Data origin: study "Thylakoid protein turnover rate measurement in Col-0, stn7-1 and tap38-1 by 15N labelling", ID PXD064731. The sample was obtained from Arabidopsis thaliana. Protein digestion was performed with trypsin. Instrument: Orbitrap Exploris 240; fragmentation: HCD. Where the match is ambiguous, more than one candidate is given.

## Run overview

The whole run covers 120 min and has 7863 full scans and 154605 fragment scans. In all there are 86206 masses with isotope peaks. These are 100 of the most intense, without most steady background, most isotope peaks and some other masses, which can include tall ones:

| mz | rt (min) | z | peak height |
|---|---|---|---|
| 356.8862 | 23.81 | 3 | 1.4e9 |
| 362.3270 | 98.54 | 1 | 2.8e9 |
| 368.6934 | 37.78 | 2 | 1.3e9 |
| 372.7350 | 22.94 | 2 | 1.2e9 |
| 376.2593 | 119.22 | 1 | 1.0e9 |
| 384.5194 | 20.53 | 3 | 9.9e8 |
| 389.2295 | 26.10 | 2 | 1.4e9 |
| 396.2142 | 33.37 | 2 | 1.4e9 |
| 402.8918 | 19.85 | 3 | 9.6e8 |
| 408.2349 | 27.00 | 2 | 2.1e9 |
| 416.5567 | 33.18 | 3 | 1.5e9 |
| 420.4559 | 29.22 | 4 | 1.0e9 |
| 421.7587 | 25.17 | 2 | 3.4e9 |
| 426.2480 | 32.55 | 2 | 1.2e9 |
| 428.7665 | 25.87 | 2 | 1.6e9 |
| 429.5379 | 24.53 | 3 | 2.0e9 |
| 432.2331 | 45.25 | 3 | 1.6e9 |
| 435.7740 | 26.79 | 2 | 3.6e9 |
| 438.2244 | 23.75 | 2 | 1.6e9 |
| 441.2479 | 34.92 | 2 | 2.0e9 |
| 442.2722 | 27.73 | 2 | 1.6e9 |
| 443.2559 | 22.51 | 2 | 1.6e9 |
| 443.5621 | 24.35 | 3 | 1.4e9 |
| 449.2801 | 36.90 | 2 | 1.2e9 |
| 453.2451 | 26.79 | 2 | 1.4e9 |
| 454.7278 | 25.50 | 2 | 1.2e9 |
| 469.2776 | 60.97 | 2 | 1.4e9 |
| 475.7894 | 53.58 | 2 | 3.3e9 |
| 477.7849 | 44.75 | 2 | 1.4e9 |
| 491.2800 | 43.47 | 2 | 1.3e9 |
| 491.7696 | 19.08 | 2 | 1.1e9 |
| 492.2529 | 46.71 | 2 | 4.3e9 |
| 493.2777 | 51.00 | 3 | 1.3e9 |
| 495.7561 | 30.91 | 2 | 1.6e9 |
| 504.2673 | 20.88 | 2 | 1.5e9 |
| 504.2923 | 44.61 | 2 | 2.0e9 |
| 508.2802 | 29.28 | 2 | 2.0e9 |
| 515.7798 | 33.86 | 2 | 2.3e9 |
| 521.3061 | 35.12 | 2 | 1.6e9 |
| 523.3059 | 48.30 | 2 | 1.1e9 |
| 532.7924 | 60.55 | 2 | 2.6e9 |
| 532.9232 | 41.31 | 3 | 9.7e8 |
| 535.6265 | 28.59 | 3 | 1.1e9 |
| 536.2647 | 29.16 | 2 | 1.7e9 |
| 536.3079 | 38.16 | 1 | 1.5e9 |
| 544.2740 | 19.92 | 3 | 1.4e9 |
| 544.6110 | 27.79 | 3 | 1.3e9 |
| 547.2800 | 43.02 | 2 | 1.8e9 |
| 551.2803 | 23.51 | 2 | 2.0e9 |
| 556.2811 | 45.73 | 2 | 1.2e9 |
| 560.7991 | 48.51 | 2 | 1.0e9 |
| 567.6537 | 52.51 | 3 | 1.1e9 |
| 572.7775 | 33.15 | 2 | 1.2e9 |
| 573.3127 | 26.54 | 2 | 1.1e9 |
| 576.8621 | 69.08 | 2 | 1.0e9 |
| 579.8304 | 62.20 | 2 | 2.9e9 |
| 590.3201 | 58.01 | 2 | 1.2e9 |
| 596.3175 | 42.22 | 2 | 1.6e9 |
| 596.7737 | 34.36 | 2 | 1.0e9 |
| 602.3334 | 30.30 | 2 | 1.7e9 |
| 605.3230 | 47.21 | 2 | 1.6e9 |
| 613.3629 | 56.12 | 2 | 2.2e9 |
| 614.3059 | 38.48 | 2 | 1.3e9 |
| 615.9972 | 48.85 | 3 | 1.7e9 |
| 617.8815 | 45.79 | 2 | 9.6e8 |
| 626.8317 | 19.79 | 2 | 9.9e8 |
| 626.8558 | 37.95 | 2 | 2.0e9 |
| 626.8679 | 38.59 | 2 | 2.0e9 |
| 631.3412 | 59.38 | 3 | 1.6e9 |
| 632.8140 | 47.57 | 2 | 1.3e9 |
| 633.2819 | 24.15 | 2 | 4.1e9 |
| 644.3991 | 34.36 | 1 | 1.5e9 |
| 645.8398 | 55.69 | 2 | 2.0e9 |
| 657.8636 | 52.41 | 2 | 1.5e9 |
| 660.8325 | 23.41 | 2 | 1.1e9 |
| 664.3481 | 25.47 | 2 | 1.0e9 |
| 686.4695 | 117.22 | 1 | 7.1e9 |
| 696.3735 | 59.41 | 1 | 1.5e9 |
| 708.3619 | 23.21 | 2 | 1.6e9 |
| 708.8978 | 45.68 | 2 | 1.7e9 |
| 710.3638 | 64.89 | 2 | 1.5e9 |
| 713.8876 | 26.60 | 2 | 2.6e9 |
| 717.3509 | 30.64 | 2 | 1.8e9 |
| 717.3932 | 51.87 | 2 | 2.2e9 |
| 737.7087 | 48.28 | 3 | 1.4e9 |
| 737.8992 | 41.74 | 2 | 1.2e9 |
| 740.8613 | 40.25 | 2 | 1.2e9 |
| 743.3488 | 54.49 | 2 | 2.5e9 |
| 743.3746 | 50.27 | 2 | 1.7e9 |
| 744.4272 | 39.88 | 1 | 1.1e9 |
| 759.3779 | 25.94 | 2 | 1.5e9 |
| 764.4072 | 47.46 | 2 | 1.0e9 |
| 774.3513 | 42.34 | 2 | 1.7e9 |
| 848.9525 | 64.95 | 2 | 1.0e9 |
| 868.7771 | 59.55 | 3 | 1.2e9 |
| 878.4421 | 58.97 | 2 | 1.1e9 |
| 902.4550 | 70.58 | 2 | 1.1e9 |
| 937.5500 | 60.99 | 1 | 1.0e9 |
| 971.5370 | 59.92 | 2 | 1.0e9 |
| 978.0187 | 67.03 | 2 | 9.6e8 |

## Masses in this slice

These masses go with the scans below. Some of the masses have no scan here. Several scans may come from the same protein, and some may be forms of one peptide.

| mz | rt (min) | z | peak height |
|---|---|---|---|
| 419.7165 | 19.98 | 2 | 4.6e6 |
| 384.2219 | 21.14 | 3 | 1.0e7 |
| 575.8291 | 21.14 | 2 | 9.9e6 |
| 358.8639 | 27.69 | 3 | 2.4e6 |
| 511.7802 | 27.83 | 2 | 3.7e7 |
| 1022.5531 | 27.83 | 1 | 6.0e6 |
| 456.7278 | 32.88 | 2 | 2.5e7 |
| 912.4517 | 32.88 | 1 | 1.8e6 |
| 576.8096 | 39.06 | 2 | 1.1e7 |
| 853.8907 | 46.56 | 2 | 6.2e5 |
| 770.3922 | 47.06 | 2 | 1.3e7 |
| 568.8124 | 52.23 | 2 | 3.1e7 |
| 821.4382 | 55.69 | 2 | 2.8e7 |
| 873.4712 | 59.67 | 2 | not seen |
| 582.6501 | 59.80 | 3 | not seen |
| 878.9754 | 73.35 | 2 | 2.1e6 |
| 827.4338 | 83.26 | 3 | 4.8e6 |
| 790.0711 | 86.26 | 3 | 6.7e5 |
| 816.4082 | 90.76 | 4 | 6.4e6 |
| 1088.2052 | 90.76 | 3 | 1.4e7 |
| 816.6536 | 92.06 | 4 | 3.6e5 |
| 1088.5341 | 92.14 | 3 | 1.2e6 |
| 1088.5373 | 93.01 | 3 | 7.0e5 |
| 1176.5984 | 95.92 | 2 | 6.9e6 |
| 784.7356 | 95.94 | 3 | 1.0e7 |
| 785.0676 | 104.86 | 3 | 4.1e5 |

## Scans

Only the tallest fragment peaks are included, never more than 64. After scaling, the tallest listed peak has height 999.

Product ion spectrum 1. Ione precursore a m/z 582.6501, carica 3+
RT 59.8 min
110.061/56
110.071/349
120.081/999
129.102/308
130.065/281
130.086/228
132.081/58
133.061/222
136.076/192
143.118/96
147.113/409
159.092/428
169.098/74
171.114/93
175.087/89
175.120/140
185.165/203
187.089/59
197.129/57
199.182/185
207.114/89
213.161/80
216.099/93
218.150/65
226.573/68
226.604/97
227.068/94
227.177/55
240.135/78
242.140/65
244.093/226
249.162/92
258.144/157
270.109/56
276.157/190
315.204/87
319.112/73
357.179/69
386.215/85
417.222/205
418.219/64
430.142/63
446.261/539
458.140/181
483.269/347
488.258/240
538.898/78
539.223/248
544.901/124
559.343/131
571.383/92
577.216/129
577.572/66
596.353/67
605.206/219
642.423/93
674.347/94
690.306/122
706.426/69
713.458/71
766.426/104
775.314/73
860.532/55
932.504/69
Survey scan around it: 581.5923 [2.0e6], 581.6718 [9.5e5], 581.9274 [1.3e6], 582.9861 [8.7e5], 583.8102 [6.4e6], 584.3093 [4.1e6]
Proposed peptides:
* NEILAESEFAAPTIIK: 90%
Source protein: NADH-ubiquinone oxidoreductase chain 5 (ND5, P29388)
Peaks accounted for: 147.113 is y1; 571.383 is y5; 642.423 is y6; 713.458 is y7; 860.532 is y8; 244.093 is b2; 357.179 is b3; 129.102 is y1-H2O; 130.086 is y1-NH3; 227.068 is b2-NH3; 216.099 is a2; 240.135 is AAP internal; 120.081 is imm(F)

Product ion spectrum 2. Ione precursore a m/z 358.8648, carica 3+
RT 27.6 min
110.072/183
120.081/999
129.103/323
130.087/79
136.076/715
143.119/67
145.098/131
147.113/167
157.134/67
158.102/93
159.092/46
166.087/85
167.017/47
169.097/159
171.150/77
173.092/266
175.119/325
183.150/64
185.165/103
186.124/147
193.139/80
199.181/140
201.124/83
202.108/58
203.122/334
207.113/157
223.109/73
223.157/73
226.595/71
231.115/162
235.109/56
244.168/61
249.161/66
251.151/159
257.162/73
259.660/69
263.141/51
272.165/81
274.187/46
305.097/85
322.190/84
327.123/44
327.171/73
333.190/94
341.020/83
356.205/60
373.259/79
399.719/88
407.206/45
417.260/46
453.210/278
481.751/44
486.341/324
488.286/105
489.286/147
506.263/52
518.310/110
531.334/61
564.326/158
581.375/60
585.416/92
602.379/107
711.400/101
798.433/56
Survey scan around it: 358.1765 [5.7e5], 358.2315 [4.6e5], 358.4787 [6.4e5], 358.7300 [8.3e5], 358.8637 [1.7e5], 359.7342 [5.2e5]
Proposed peptides:
* LYSFFNKR: 99%
Source protein: NADH-ubiquinone oxidoreductase chain 5 (ND5, P29388)
Peaks accounted for: 175.119 is y1; 417.260 is y3; 564.326 is y4; 711.400 is y5; 356.205 is y5 2+; 798.433 is y6; 399.719 is y6 2+; 249.161 is a2; 120.081 is imm(F); 136.076 is imm(Y)

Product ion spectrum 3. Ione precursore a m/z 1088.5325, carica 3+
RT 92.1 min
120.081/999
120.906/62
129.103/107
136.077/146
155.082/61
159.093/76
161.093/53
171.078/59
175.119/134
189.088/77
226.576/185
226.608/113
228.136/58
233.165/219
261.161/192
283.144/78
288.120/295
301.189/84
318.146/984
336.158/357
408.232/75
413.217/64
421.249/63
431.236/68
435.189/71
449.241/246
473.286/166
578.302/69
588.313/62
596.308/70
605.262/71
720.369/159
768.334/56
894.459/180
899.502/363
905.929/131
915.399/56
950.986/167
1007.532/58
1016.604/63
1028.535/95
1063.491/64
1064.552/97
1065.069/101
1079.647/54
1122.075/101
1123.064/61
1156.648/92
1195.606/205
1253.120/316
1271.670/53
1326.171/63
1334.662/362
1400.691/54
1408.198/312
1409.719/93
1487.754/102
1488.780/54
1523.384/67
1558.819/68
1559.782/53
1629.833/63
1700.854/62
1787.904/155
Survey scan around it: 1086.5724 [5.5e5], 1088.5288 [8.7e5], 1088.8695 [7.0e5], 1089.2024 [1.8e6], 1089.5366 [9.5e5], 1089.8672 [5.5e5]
Proposed peptides:
* STFLFYDFDNLISAAASEDKQ(+0.98)PLTDLANR: 99%
Source protein: Photosynthetic NDH subunit of lumenal location 3, chloroplastic (PNSL3, Q9SGH4)
Peaks accounted for: 175.119 is y1; 473.286 is y4; 588.313 is y5; 899.502 is y8; 1028.535 is y9; 1156.648 is y10; 1271.670 is y11; 1400.691 is y12; 1487.754 is y13; 1629.833 is y15; 1700.854 is y16; 1787.904 is y17; 894.459 is y17 2+; 950.986 is y18 2+; 1007.532 is y19 2+; 1064.552 is y20 2+; 1122.075 is y21 2+; 1195.606 is y22 2+; 1253.120 is y23 2+; 1334.662 is y24 2+; 1408.198 is y25 2+; 189.088 is b2; 336.158 is b3; 449.241 is b4; 596.308 is b5; 171.078 is b2-H2O; 318.146 is b3-H2O; 431.236 is b4-H2O; 578.302 is b5-H2O; 161.093 is a2; 421.249 is a4; 228.136 is NL internal; 233.165 is FL-CO internal; 261.161 is FL internal; 288.120 is ASE internal; 408.232 is FLF internal; 120.081 is imm(F); 136.077 is imm(Y)

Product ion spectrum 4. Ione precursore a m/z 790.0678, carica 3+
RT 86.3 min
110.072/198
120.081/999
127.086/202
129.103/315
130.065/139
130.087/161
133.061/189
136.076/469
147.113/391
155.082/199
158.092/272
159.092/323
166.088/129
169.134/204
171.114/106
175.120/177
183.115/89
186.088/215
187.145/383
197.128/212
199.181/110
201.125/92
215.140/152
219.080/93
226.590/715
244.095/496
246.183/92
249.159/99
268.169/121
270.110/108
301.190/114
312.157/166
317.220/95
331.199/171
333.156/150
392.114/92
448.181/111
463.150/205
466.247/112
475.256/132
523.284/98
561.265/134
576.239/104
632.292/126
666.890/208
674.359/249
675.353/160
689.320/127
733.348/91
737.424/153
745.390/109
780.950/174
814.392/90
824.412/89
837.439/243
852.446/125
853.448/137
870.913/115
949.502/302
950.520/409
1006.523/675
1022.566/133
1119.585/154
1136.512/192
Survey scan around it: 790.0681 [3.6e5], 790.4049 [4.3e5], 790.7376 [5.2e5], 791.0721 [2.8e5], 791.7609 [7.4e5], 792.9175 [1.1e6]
Proposed peptides:
* NAFDLLAM(+15.99)EDLIGPDTLNYVK: 99%
Source protein: Photosynthetic NDH subunit of lumenal location 3, chloroplastic (PNSL3, Q9SGH4)
Peaks accounted for: 147.113 is y1; 246.183 is y2; 523.284 is y4; 737.424 is y6; 852.446 is y7; 949.502 is y8; 475.256 is y8 2+; 1006.523 is y9; 1119.585 is y10; 186.088 is b2; 333.156 is b3; 448.181 is b4; 561.265 is b5; 674.359 is b6; 745.390 is b7; 1136.512 is b10; 129.103 is y1-H2O; 130.087 is y1-NH3; 466.247 is y8-H2O 2+; 158.092 is a2; 127.086 is GP-CO internal; 155.082 is GP internal; 171.114 is IG internal; 187.145 is TL-CO internal; 197.128 is TL-H2O internal; 215.140 is TL internal; 219.080 is AM(+15.99) internal; 270.110 is GPD internal; 392.114 is M(+15.99)ED internal; 463.150 is AM(+15.99)ED internal; 120.081 is imm(F); 136.076 is imm(Y); 853.448 is y7 iso1

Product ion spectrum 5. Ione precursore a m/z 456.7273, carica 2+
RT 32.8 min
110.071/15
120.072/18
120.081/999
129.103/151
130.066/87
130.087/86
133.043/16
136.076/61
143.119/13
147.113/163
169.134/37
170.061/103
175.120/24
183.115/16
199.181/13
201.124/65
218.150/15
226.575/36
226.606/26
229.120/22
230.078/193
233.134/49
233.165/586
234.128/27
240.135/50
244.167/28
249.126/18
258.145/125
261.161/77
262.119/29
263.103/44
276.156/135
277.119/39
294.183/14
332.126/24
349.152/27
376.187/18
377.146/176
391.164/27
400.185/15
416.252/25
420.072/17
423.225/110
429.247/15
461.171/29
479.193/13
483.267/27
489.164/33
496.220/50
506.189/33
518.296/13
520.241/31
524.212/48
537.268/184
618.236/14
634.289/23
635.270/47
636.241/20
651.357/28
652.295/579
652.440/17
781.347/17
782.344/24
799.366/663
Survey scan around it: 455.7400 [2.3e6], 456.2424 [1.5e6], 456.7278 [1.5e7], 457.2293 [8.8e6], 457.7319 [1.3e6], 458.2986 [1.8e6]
Proposed peptides:
* LFDNFEK: 99%
Source protein: Photosynthetic NDH subunit of lumenal location 3, chloroplastic (PNSL3, Q9SGH4)
Peaks accounted for: 147.113 is y1; 276.156 is y2; 423.225 is y3; 537.268 is y4; 652.295 is y5; 799.366 is y6; 400.185 is y6 2+; 261.161 is b2; 376.187 is b3; 129.103 is y1-H2O; 130.087 is y1-NH3; 258.145 is y2-H2O; 520.241 is y4-NH3; 634.289 is y5-H2O; 635.270 is y5-NH3; 781.347 is y6-H2O; 782.344 is y6-NH3; 233.165 is a2; 230.078 is DN internal; 249.126 is FE-CO internal; 262.119 is NF internal; 263.103 is FD internal; 277.119 is FE internal; 377.146 is FDN internal; 391.164 is NFE internal; 506.189 is DNFE internal; 524.212 is FDNF internal; 120.081 is imm(F)

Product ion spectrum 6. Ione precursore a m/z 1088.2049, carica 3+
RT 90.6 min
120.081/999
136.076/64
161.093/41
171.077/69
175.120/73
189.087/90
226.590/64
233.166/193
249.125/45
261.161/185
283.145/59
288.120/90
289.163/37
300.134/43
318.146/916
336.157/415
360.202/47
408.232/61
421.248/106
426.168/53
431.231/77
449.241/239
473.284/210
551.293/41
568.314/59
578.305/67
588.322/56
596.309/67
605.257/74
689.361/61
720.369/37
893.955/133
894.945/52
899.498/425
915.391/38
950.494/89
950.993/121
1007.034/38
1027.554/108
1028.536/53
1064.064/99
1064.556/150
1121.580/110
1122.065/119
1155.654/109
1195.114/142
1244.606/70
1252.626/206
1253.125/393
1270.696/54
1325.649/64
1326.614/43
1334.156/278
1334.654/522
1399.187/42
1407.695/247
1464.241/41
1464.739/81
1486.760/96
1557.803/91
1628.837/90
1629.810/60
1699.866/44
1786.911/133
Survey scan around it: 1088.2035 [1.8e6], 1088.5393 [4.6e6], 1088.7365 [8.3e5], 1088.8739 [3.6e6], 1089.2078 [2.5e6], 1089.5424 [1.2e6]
Compared with scan 3, the neutral mass is about 0.98 Da lighter. The peaks in common include scan 3's b2, b3, b4, b5, y1, y4, y5 and y8. Moved by the same mass: that scan's y9 to 1027.554, y10 to 1155.654, y11 to 1270.696, y13 to 1486.760, y15 to 1628.837.
Proposed peptides:
* STFLFYDFDNLISAAASEDKQPLTDLANR: 99%
Source protein: Photosynthetic NDH subunit of lumenal location 3, chloroplastic (PNSL3, Q9SGH4)
Peaks accounted for: 175.120 is y1; 289.163 is y2; 360.202 is y3; 473.284 is y4; 588.322 is y5; 689.361 is y6; 899.498 is y8; 1027.554 is y9; 1155.654 is y10; 1270.696 is y11; 1486.760 is y13; 1557.803 is y14; 1628.837 is y15; 1699.866 is y16; 1786.911 is y17; 893.955 is y17 2+; 950.494 is y18 2+; 1007.034 is y19 2+; 1064.064 is y20 2+; 1121.580 is y21 2+; 1195.114 is y22 2+; 1252.626 is y23 2+; 1334.156 is y24 2+; 1407.695 is y25 2+; 1464.241 is y26 2+; 189.087 is b2; 336.157 is b3; 449.241 is b4; 596.309 is b5; 1325.649 is y24-NH3 2+; 1399.187 is y25-NH3 2+; 171.077 is b2-H2O; 318.146 is b3-H2O; 431.231 is b4-H2O; 578.305 is b5-H2O; 161.093 is a2; 421.248 is a4; 568.314 is a5; 233.166 is FL-CO internal; 249.125 is TF internal; 261.161 is FL internal; 288.120 is ASE internal; 408.232 is FLF internal; 426.168 is FYD internal; 120.081 is imm(F); 136.076 is imm(Y); 950.993 is y18 2+ iso1; 1064.556 is y20 2+ iso1; 1253.125 is y23 2+ iso1; 1334.654 is y24 2+ iso1; 1464.739 is y26 2+ iso1

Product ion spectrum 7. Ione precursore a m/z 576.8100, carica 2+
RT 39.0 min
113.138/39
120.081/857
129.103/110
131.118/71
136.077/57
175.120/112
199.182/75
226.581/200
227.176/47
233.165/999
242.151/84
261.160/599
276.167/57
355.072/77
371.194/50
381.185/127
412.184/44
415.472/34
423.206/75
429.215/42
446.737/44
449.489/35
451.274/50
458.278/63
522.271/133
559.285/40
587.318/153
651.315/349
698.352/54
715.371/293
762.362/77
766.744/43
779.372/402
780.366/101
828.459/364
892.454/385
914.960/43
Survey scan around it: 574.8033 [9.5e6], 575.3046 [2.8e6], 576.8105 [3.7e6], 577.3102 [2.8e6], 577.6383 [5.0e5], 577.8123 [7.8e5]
Proposed peptides:
* FLLQEVM(+15.99)TR: 99%
Source protein: Photosynthetic NDH subunit of lumenal location 3, chloroplastic (PNSL3, Q9SGH4)
Peaks accounted for: 175.120 is y1; 276.167 is y2; 423.206 is y3; 522.271 is y4; 651.315 is y5; 779.372 is y6; 892.454 is y7; 446.737 is y7 2+; 261.160 is b2; 587.318 is y5-CH4SO; 715.371 is y6-CH4SO; 381.185 is y6-H2O 2+; 828.459 is y7-CH4SO; 233.165 is a2; 199.182 is LL-CO internal; 227.176 is LL internal; 242.151 is LQ internal; 371.194 is LQE internal; 120.081 is imm(F)

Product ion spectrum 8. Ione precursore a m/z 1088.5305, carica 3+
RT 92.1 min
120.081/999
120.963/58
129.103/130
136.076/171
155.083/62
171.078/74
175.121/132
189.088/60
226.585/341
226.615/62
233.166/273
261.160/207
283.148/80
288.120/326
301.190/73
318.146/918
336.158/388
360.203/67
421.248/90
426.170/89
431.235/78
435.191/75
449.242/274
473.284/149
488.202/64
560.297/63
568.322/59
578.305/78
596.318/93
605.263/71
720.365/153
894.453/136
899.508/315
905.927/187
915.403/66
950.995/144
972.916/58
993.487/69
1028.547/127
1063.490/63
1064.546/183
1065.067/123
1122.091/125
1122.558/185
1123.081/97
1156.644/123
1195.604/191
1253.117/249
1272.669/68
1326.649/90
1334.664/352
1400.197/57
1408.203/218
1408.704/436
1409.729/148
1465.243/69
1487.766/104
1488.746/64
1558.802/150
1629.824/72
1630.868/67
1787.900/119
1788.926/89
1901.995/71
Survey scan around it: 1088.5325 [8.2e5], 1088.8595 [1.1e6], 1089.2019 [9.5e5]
Same precursor as scan 3 and at about the same time. Shared peaks include that scan's y17 2+, y18 2+, y20 2+, y21 2+, y22 2+, y23 2+, y24 2+ and y25 2+.
Proposed peptides:
* STFLFYDFDNLISAAASEDKQ(+0.98)PLTDLANR: 99%
Source protein: Photosynthetic NDH subunit of lumenal location 3, chloroplastic (PNSL3, Q9SGH4)
Peaks accounted for: 175.121 is y1; 360.203 is y3; 473.284 is y4; 899.508 is y8; 1028.547 is y9; 1156.644 is y10; 1487.766 is y13; 1558.802 is y14; 1629.824 is y15; 1787.900 is y17; 894.453 is y17 2+; 950.995 is y18 2+; 1064.546 is y20 2+; 1122.091 is y21 2+; 1195.604 is y22 2+; 1253.117 is y23 2+; 1334.664 is y24 2+; 1408.203 is y25 2+; 189.088 is b2; 336.158 is b3; 449.242 is b4; 596.318 is b5; 171.078 is b2-H2O; 318.146 is b3-H2O; 431.235 is b4-H2O; 578.305 is b5-H2O; 421.248 is a4; 568.322 is a5; 233.166 is FL-CO internal; 261.160 is FL internal; 288.120 is ASE internal; 426.170 is FYD internal; 120.081 is imm(F); 136.076 is imm(Y); 1408.704 is y25 2+ iso1

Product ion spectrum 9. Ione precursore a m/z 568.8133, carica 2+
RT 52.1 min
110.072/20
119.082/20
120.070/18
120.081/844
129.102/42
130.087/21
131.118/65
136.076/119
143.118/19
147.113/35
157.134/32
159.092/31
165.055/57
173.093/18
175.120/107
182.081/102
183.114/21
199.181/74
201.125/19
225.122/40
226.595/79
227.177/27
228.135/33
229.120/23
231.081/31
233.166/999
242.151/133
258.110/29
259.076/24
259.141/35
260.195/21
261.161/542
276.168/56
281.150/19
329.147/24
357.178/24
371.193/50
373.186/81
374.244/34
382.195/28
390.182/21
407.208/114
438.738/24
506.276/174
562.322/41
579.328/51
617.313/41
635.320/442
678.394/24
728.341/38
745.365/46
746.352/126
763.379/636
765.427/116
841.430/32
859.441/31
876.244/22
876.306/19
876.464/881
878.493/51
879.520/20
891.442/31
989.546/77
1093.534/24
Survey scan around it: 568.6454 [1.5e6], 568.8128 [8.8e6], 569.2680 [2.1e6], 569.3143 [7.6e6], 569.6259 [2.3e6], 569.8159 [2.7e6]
Relative to scan 7, this peptide measures about 15.99 Da lighter. The peaks in common include that scan's b2, y1 and y2. Shifted by that mass: that scan's y3 to 407.208, y4 to 506.276, y5 to 635.320, y6 to 763.379, y7 to 876.464.
Proposed peptides:
* FLLQEVMTR: 99%
Source protein: Photosynthetic NDH subunit of lumenal location 3, chloroplastic (PNSL3, Q9SGH4)
Peaks accounted for: 175.120 is y1; 276.168 is y2; 407.208 is y3; 506.276 is y4; 635.320 is y5; 763.379 is y6; 382.195 is y6 2+; 876.464 is y7; 438.738 is y7 2+; 989.546 is y8; 261.161 is b2; 374.244 is b3; 259.141 is y2-NH3; 390.182 is y3-NH3; 617.313 is y5-H2O; 745.365 is y6-H2O; 746.352 is y6-NH3; 373.186 is y6-H2O 2+; 859.441 is y7-NH3; 233.166 is a2; 199.181 is LL-CO internal; 201.125 is EV-CO internal; 227.177 is LL internal; 229.120 is EV internal; 242.151 is LQ internal; 258.110 is QE internal; 357.178 is QEV internal; 371.193 is LQE internal; 120.081 is imm(F)

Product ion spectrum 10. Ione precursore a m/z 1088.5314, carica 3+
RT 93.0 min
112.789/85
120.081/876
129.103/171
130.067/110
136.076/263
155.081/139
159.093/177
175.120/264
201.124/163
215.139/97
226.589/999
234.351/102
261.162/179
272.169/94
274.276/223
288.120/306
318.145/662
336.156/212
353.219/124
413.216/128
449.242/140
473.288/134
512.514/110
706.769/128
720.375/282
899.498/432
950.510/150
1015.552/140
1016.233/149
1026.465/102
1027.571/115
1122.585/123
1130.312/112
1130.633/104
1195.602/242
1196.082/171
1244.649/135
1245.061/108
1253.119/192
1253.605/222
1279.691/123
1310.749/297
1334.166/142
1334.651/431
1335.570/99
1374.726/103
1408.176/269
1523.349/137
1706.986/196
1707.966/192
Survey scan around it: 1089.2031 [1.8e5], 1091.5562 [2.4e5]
Same precursor as scan 8. A modification may sit on another residue here, which would move the fragments between the two sites. The peaks in common include scan 8's b4, y1, y4, y8, y22 2+, y23 2+, y24 2+ and y25 2+.
Proposed peptides:
* STFLFYDFDN(+0.98)LISAAASEDKQPLTDLANR: 80%
* something unlisted: 20%
Source protein: Photosynthetic NDH subunit of lumenal location 3, chloroplastic (PNSL3, Q9SGH4), if the peptide is right
Peaks accounted for: 175.120 is y1; 473.288 is y4; 899.498 is y8; 1027.571 is y9; 950.510 is y18 2+; 1195.602 is y22 2+; 1253.119 is y23 2+; 1334.651 is y24 2+; 1408.176 is y25 2+; 336.156 is b3; 449.242 is b4; 318.145 is b3-H2O; 201.124 is IS internal; 215.139 is LT internal; 261.162 is FL internal; 288.120 is ASE internal; 120.081 is imm(F); 136.076 is imm(Y)

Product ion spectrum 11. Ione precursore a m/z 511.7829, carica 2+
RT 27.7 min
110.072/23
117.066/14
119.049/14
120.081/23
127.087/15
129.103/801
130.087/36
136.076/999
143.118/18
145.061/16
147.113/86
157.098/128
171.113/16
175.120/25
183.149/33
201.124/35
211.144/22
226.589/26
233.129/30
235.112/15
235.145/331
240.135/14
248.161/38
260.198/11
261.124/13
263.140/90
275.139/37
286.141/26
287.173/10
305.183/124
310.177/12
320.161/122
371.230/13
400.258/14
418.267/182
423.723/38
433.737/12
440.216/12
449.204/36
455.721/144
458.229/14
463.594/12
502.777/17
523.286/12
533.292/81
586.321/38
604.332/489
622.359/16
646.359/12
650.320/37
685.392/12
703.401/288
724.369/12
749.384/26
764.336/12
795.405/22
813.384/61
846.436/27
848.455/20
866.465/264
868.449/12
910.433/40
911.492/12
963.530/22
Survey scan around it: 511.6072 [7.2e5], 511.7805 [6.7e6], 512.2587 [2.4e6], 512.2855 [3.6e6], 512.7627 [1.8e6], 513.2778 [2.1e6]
Proposed peptides:
* GVYVADIGTK: 99%
Source protein: Photosynthetic NDH subunit of lumenal location 3, chloroplastic (PNSL3, Q9SGH4)
Peaks accounted for: 147.113 is y1; 248.161 is y2; 305.183 is y3; 418.267 is y4; 533.292 is y5; 604.332 is y6; 703.401 is y7; 866.465 is y8; 433.737 is y8 2+; 157.098 is b2; 320.161 is b3; 130.087 is y1-NH3; 287.173 is y3-H2O; 400.258 is y4-H2O; 586.321 is y6-H2O; 685.392 is y7-H2O; 848.455 is y8-H2O; 129.103 is a2; 502.777 is prec-H2O 2+; 143.118 is VA-CO internal; 171.113 is VA internal; 235.145 is VY-CO internal; 263.140 is VY internal; 286.141 is VAD internal; 449.204 is YVAD internal; 136.076 is imm(Y)

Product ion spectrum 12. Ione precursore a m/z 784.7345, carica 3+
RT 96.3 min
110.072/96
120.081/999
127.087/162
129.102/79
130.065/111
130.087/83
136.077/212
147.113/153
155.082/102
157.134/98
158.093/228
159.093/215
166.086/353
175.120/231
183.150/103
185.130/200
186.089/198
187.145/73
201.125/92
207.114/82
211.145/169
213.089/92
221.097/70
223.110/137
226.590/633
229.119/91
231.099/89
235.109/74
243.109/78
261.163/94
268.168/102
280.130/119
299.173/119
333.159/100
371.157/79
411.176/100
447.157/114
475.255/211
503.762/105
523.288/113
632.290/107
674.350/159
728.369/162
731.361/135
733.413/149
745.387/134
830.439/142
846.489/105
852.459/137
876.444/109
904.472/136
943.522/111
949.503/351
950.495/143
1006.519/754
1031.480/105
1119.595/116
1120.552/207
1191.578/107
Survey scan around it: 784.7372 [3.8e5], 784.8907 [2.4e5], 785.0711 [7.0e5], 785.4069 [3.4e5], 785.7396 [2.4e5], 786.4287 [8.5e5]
Compared with scan 4, this peptide measures about 16.00 Da lighter. Recurring here: scan 4's b7, y1, y4, y7, y8, y8 2+, y9 and y10.
Proposed peptides:
* NAFDLLAMEDLIGPDTLNYVK: 99%
Source protein: Photosynthetic NDH subunit of lumenal location 3, chloroplastic (PNSL3, Q9SGH4)
Peaks accounted for: 147.113 is y1; 523.288 is y4; 852.459 is y7; 949.503 is y8; 475.255 is y8 2+; 1006.519 is y9; 503.762 is y9 2+; 1119.595 is y10; 186.089 is b2; 333.159 is b3; 674.350 is b6; 745.387 is b7; 876.444 is b8; 129.102 is y1-H2O; 130.087 is y1-NH3; 728.369 is b7-NH3; 158.093 is a2; 127.087 is GP-CO internal; 155.082 is GP internal; 157.134 is LA-CO internal; 185.130 is LA internal; 201.125 is DL-CO internal; 213.089 is PD internal; 229.119 is DL internal; 268.168 is IGP internal; 371.157 is GPDT internal; 447.157 is AMED internal; 120.081 is imm(F); 136.077 is imm(Y)

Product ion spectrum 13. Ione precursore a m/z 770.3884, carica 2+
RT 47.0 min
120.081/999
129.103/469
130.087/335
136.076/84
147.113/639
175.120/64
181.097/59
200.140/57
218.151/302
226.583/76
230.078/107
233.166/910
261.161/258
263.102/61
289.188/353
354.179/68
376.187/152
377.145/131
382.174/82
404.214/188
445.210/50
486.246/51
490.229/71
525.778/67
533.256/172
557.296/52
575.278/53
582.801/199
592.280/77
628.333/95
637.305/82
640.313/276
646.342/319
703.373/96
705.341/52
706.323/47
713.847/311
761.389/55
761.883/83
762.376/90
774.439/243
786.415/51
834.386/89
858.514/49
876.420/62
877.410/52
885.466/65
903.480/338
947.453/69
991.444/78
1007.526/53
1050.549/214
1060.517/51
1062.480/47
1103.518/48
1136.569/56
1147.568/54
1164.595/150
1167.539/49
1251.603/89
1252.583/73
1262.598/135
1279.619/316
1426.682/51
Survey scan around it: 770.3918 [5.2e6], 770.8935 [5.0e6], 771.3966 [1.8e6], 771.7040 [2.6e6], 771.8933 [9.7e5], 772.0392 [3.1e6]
Relative to scan 5, this peptide measures about 627.32 Da heavier. Recurring here: that scan's b2, b3 and y1. Shifted by that mass: scan 5's y2 to 903.480 (y8 here), y3 to 1050.549 (y9 here), y4 to 1164.595 (y10 here), y5 to 1279.619 (y11 here), y6 to 1426.682 (y12 here).
Proposed peptides:
* LFDNFEKLEDAAK: 99%
Source protein: Photosynthetic NDH subunit of lumenal location 3, chloroplastic (PNSL3, Q9SGH4)
Peaks accounted for: 147.113 is y1; 218.151 is y2; 289.188 is y3; 404.214 is y4; 533.256 is y5; 646.342 is y6; 774.439 is y7; 903.480 is y8; 1050.549 is y9; 525.778 is y9 2+; 1164.595 is y10; 582.801 is y10 2+; 1279.619 is y11; 640.313 is y11 2+; 1426.682 is y12; 713.847 is y12 2+; 261.161 is b2; 376.187 is b3; 490.229 is b4; 637.305 is b5; 1007.526 is b8; 1136.569 is b9; 1251.603 is b10; 129.103 is y1-H2O; 130.087 is y1-NH3; 200.140 is y2-H2O; 628.333 is y6-H2O; 885.466 is y8-H2O; 1147.568 is y10-NH3; 1262.598 is y11-NH3; 705.341 is y12-NH3 2+; 876.420 is b7-H2O; 877.410 is b7-NH3; 233.166 is a2; 761.389 is prec-H2O 2+; 761.883 is prec-NH3 2+; 230.078 is DN internal; 263.102 is FD internal; 377.145 is FDN internal; 120.081 is imm(F)

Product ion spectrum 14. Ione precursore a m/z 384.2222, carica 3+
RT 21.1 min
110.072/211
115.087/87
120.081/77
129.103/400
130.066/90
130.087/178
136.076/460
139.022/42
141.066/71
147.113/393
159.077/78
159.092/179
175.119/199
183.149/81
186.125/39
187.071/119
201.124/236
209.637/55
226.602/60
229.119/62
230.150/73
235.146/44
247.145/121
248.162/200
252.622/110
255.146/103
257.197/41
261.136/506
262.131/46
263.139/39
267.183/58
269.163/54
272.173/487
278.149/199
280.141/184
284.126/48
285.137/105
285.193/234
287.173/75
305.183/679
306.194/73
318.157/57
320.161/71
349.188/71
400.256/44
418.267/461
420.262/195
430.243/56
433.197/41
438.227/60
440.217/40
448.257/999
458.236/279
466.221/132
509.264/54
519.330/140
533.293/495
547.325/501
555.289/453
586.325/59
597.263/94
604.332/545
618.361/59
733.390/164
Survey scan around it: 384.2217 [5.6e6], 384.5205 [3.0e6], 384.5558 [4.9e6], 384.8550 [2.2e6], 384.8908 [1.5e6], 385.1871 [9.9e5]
Compared with scan 11, this peptide measures about 128.09 Da heavier. Recurring here: that scan's y1, y2, y3, y4, y5 and y6. Shifted by that mass: that scan's b2 to 285.193 (b3 here), b3 to 448.257 (b4 here).
Proposed peptides:
* KGVYVADIGTK: 99%
Source protein: Photosynthetic NDH subunit of lumenal location 3, chloroplastic (PNSL3, Q9SGH4)
Peaks accounted for: 147.113 is y1; 248.162 is y2; 305.183 is y3; 418.267 is y4; 209.637 is y4 2+; 533.293 is y5; 604.332 is y6; 186.125 is b2; 285.193 is b3; 448.257 is b4; 547.325 is b5; 618.361 is b6; 733.390 is b7; 129.103 is y1-H2O; 130.087 is y1-NH3; 230.150 is y2-H2O; 287.173 is y3-H2O; 400.256 is y4-H2O; 201.124 is y4-NH3 2+; 586.325 is y6-H2O; 267.183 is b3-H2O; 430.243 is b4-H2O; 257.197 is a3; 420.262 is a4; 519.330 is a5; 141.066 is GT-H2O internal; 159.077 is GT internal; 187.071 is AD internal; 229.119 is DI internal; 235.146 is VY-CO internal; 263.139 is VY internal; 320.161 is GVY internal; 136.076 is imm(Y)

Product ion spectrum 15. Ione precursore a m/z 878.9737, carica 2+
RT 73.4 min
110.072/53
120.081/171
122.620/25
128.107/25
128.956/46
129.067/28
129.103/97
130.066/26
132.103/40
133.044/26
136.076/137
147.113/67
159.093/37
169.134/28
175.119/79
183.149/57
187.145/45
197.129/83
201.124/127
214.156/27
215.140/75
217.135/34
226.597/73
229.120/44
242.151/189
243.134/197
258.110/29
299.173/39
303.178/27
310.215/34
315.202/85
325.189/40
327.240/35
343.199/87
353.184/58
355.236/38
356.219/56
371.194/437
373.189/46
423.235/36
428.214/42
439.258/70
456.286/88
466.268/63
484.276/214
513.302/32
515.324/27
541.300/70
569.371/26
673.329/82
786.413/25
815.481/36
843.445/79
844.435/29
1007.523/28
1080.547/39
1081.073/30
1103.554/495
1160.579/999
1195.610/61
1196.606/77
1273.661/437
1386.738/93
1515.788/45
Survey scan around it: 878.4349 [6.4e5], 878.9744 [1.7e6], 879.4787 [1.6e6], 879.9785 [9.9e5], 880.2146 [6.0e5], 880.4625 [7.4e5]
Proposed peptides:
* GAIEILGPYGISYTFR: 99%
Source protein: NADH-ubiquinone oxidoreductase chain 5 (ND5, P29388)
Peaks accounted for: 175.119 is y1; 423.235 is y3; 673.329 is y5; 786.413 is y6; 843.445 is y7; 1103.554 is y9; 1160.579 is y10; 1273.661 is y11; 1386.738 is y12; 1515.788 is y13; 129.067 is b2; 242.151 is b3; 371.194 is b4; 484.276 is b5; 353.184 is b4-H2O; 466.268 is b5-H2O; 214.156 is a3; 343.199 is a4; 456.286 is a5; 201.124 is IS internal; 215.140 is IE-CO internal; 243.134 is IE internal; 356.219 is IEI internal; 120.081 is imm(F); 136.076 is imm(Y)

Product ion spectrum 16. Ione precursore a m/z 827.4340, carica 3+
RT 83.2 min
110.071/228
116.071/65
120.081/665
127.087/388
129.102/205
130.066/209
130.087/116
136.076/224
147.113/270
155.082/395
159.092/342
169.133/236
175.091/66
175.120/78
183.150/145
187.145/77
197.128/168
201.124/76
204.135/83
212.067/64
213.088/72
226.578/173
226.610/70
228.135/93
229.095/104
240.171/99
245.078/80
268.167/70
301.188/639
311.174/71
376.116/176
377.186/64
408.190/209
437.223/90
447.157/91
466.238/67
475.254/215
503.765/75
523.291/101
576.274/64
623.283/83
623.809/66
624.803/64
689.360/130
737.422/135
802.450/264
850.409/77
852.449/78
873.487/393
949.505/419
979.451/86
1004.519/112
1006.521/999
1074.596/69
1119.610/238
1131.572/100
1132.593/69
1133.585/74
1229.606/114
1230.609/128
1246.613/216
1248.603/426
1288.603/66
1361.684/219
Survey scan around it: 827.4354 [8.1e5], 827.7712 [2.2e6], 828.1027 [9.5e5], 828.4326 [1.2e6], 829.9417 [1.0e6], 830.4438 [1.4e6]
Against scan 12, this peptide measures about 128.10 Da heavier. Shared peaks include that scan's y1, y4, y7, y8, y8 2+, y9, y9 2+ and y10. Shifted by that mass: that scan's b6 to 802.450 (b7 here), b7 to 873.487 (b8 here).
Proposed peptides:
* KNAFDLLAMEDLIGPDTLNYVK: 99%
Source protein: Photosynthetic NDH subunit of lumenal location 3, chloroplastic (PNSL3, Q9SGH4)
Peaks accounted for: 147.113 is y1; 523.291 is y4; 737.422 is y6; 852.449 is y7; 949.505 is y8; 475.254 is y8 2+; 1006.521 is y9; 503.765 is y9 2+; 1119.610 is y10; 576.274 is b5; 689.360 is b6; 802.450 is b7; 873.487 is b8; 1004.519 is b9; 1133.585 is b10; 1248.603 is b11; 624.803 is b11 2+; 1361.684 is b12; 129.102 is y1-H2O; 130.087 is y1-NH3; 127.087 is GP-CO internal; 155.082 is GP internal; 213.088 is PD internal; 228.135 is LN internal; 245.078 is ED internal; 268.167 is IGP internal; 376.116 is MED internal; 377.186 is NYV internal; 447.157 is AMED internal; 120.081 is imm(F); 136.076 is imm(Y)

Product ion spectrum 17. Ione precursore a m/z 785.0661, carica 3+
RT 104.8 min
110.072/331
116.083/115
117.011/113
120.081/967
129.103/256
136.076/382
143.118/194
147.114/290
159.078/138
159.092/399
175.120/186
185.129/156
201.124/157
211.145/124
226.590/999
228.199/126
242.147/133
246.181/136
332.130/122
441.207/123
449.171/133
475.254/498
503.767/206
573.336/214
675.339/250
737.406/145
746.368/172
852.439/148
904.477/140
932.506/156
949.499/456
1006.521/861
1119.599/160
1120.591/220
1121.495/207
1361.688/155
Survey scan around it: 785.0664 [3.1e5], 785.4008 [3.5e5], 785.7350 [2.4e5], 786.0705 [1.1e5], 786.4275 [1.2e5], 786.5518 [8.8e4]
Relative to scan 12, the neutral mass is about 0.99 Da heavier. The peaks in common include that scan's y1, y8, y8 2+, y9, y9 2+ and y10. Moved by the same mass: scan 12's b6 to 675.339, b7 to 746.368.
Proposed peptides:
* N(+0.98)AFDLLAMEDLIGPDTLNYVK: 95%
Source protein: Photosynthetic NDH subunit of lumenal location 3, chloroplastic (PNSL3, Q9SGH4)
Peaks accounted for: 147.114 is y1; 246.181 is y2; 737.406 is y6; 852.439 is y7; 949.499 is y8; 475.254 is y8 2+; 1006.521 is y9; 503.767 is y9 2+; 1119.599 is y10; 449.171 is b4; 675.339 is b6; 746.368 is b7; 1121.495 is b10; 129.103 is y1-H2O; 159.078 is a2; 185.129 is LA internal; 332.130 is AME internal; 120.081 is imm(F); 136.076 is imm(Y)

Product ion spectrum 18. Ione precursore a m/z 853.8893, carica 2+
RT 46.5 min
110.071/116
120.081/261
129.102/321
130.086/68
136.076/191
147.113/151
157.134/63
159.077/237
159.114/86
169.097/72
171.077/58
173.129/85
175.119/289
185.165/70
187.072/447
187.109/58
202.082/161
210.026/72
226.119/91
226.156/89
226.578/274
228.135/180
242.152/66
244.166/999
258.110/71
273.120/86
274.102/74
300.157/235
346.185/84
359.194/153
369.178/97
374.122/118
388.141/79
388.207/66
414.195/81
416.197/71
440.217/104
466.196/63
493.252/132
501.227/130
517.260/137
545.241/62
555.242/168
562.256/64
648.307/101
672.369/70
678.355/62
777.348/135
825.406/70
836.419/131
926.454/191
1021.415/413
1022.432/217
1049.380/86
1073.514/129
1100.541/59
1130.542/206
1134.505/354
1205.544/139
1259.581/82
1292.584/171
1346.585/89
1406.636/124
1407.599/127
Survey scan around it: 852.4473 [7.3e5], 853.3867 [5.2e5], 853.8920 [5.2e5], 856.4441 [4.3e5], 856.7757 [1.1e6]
Proposed peptides:
* VSSSSEGFTFNAFGNR: 99%
Source protein: Transmembrane protein (At4g13150, F4JS93)
Peaks accounted for: 175.119 is y1; 346.185 is y3; 493.252 is y4; 825.406 is y7; 926.454 is y8; 1073.514 is y9; 1130.542 is y10; 1259.581 is y11; 187.109 is b2; 169.097 is b2-H2O; 159.114 is a2; 120.081 is imm(F)
Probable co-eluting peptide: DALNSAIDEEMSADPK [z=2] - 147.113 is y1; 187.072 is b2; 244.166 is y2; 300.157 is b3; 359.194 is y3; 517.260 is y5; 648.307 is y6; 777.348 is y7; 1021.415 is y9; 1134.505 is y10; 1205.544 is y11

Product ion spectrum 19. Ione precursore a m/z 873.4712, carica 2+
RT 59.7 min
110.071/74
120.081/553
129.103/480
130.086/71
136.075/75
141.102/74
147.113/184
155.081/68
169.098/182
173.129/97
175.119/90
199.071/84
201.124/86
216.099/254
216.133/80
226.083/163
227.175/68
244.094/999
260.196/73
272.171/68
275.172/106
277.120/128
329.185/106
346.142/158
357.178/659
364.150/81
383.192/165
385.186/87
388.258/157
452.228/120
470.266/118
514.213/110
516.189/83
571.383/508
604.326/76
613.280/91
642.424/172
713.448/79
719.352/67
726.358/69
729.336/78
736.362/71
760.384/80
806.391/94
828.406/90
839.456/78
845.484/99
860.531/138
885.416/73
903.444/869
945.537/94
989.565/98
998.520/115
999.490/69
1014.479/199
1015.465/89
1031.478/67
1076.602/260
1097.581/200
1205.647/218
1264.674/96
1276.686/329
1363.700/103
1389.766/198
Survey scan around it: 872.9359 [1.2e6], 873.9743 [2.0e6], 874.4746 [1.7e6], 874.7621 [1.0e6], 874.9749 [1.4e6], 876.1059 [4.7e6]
The same neutral mass as scan 1, at another charge and at about the same time. The peaks in common include that scan's b2, b3, y1, y5, y6 and y8.
Proposed peptides:
* NEILAESEFAAPTIIK: 99%
Source protein: NADH-ubiquinone oxidoreductase chain 5 (ND5, P29388)
Peaks accounted for: 147.113 is y1; 260.196 is y2; 571.383 is y5; 642.424 is y6; 860.531 is y8; 989.565 is y9; 1076.602 is y10; 1205.647 is y11; 1276.686 is y12; 1389.766 is y13; 244.094 is b2; 357.178 is b3; 470.266 is b4; 129.103 is y1-H2O; 130.086 is y1-NH3; 226.083 is b2-H2O; 1015.465 is b9-H2O; 216.099 is a2; 329.185 is a3; 141.102 is AP-CO internal; 169.098 is AP internal; 227.175 is IL internal; 277.120 is EF internal; 346.142 is SEF-H2O internal; 364.150 is SEF internal; 120.081 is imm(F)

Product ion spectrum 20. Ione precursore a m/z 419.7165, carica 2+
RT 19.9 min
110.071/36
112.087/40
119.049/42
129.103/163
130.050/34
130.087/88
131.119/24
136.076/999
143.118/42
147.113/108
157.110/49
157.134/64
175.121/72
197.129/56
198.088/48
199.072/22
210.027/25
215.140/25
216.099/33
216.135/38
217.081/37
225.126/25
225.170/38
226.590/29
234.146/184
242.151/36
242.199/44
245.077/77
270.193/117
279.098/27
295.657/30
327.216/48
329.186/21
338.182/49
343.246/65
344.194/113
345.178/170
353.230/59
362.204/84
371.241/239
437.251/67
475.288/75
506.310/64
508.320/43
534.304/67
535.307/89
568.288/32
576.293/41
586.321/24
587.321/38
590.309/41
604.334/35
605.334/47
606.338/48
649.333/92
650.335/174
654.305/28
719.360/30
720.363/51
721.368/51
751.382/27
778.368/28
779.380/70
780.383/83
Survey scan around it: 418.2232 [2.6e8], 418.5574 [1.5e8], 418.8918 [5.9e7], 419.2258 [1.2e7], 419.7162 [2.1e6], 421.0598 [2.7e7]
Proposed peptides: no confident match

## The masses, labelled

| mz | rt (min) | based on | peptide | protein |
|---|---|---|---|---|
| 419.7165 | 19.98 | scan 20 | no label | - |
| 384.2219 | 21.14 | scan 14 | KGVYVADIGTK | PNSL3 |
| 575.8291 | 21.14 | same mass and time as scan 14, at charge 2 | KGVYVADIGTK | PNSL3 |
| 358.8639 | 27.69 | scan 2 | LYSFFNKR | ND5 |
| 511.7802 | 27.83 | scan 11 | GVYVADIGTK | PNSL3 |
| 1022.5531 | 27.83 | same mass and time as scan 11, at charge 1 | GVYVADIGTK | PNSL3 |
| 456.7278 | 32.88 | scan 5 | LFDNFEK | PNSL3 |
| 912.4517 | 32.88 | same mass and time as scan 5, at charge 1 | LFDNFEK | PNSL3 |
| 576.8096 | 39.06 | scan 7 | FLLQEVM(+15.99)TR | PNSL3 |
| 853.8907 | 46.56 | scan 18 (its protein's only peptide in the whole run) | VSSSSEGFTFNAFGNR | Transmembrane protein (F4JS93) (rests on one peptide) |
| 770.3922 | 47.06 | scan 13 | LFDNFEKLEDAAK | PNSL3 |
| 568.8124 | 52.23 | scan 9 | FLLQEVMTR | PNSL3 |
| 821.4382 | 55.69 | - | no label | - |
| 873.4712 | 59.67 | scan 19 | NEILAESEFAAPTIIK | ND5 |
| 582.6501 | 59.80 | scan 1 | NEILAESEFAAPTIIK | ND5 |
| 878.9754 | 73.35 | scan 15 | GAIEILGPYGISYTFR | ND5 |
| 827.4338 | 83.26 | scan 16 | KNAFDLLAMEDLIGPDTLNYVK | PNSL3 |
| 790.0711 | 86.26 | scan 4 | NAFDLLAM(+15.99)EDLIGPDTLNYVK | PNSL3 |
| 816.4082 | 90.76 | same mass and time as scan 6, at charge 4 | STFLFYDFDNLISAAASEDKQPLTDLANR | PNSL3 |
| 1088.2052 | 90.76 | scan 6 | STFLFYDFDNLISAAASEDKQPLTDLANR | PNSL3 |
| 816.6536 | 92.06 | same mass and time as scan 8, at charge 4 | STFLFYDFDNLISAAASEDKQ(+0.98)PLTDLANR | PNSL3 |
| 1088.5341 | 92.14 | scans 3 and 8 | STFLFYDFDNLISAAASEDKQ(+0.98)PLTDLANR | PNSL3 |
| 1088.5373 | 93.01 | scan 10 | STFLFYDFDN(+0.98)LISAAASEDKQPLTDLANR (uncertain) | PNSL3, if the peptide is right |
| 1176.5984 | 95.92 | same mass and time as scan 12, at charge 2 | NAFDLLAMEDLIGPDTLNYVK | PNSL3 |
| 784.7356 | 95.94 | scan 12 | NAFDLLAMEDLIGPDTLNYVK | PNSL3 |
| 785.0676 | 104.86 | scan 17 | N(+0.98)AFDLLAMEDLIGPDTLNYVK | PNSL3 |

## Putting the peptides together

- Scans 1, 2, 15 and 19: 3 peptides of NADH-ubiquinone oxidoreductase chain 5 (ND5, P29388). These scans cover residues 503-518, 555-562 and 592-607 of its 669 residues.
- Scans 3, 4, 5, 6, 7, 8, 9, 11, 12, 13, 14, 16 and 17: 8 peptides of Photosynthetic NDH subunit of lumenal location 3, chloroplastic (PNSL3, Q9SGH4). These scans cover residues 107-117, 125-146, 153-194 and 210-218 of its 220 residues. Scan 10 may belong here too.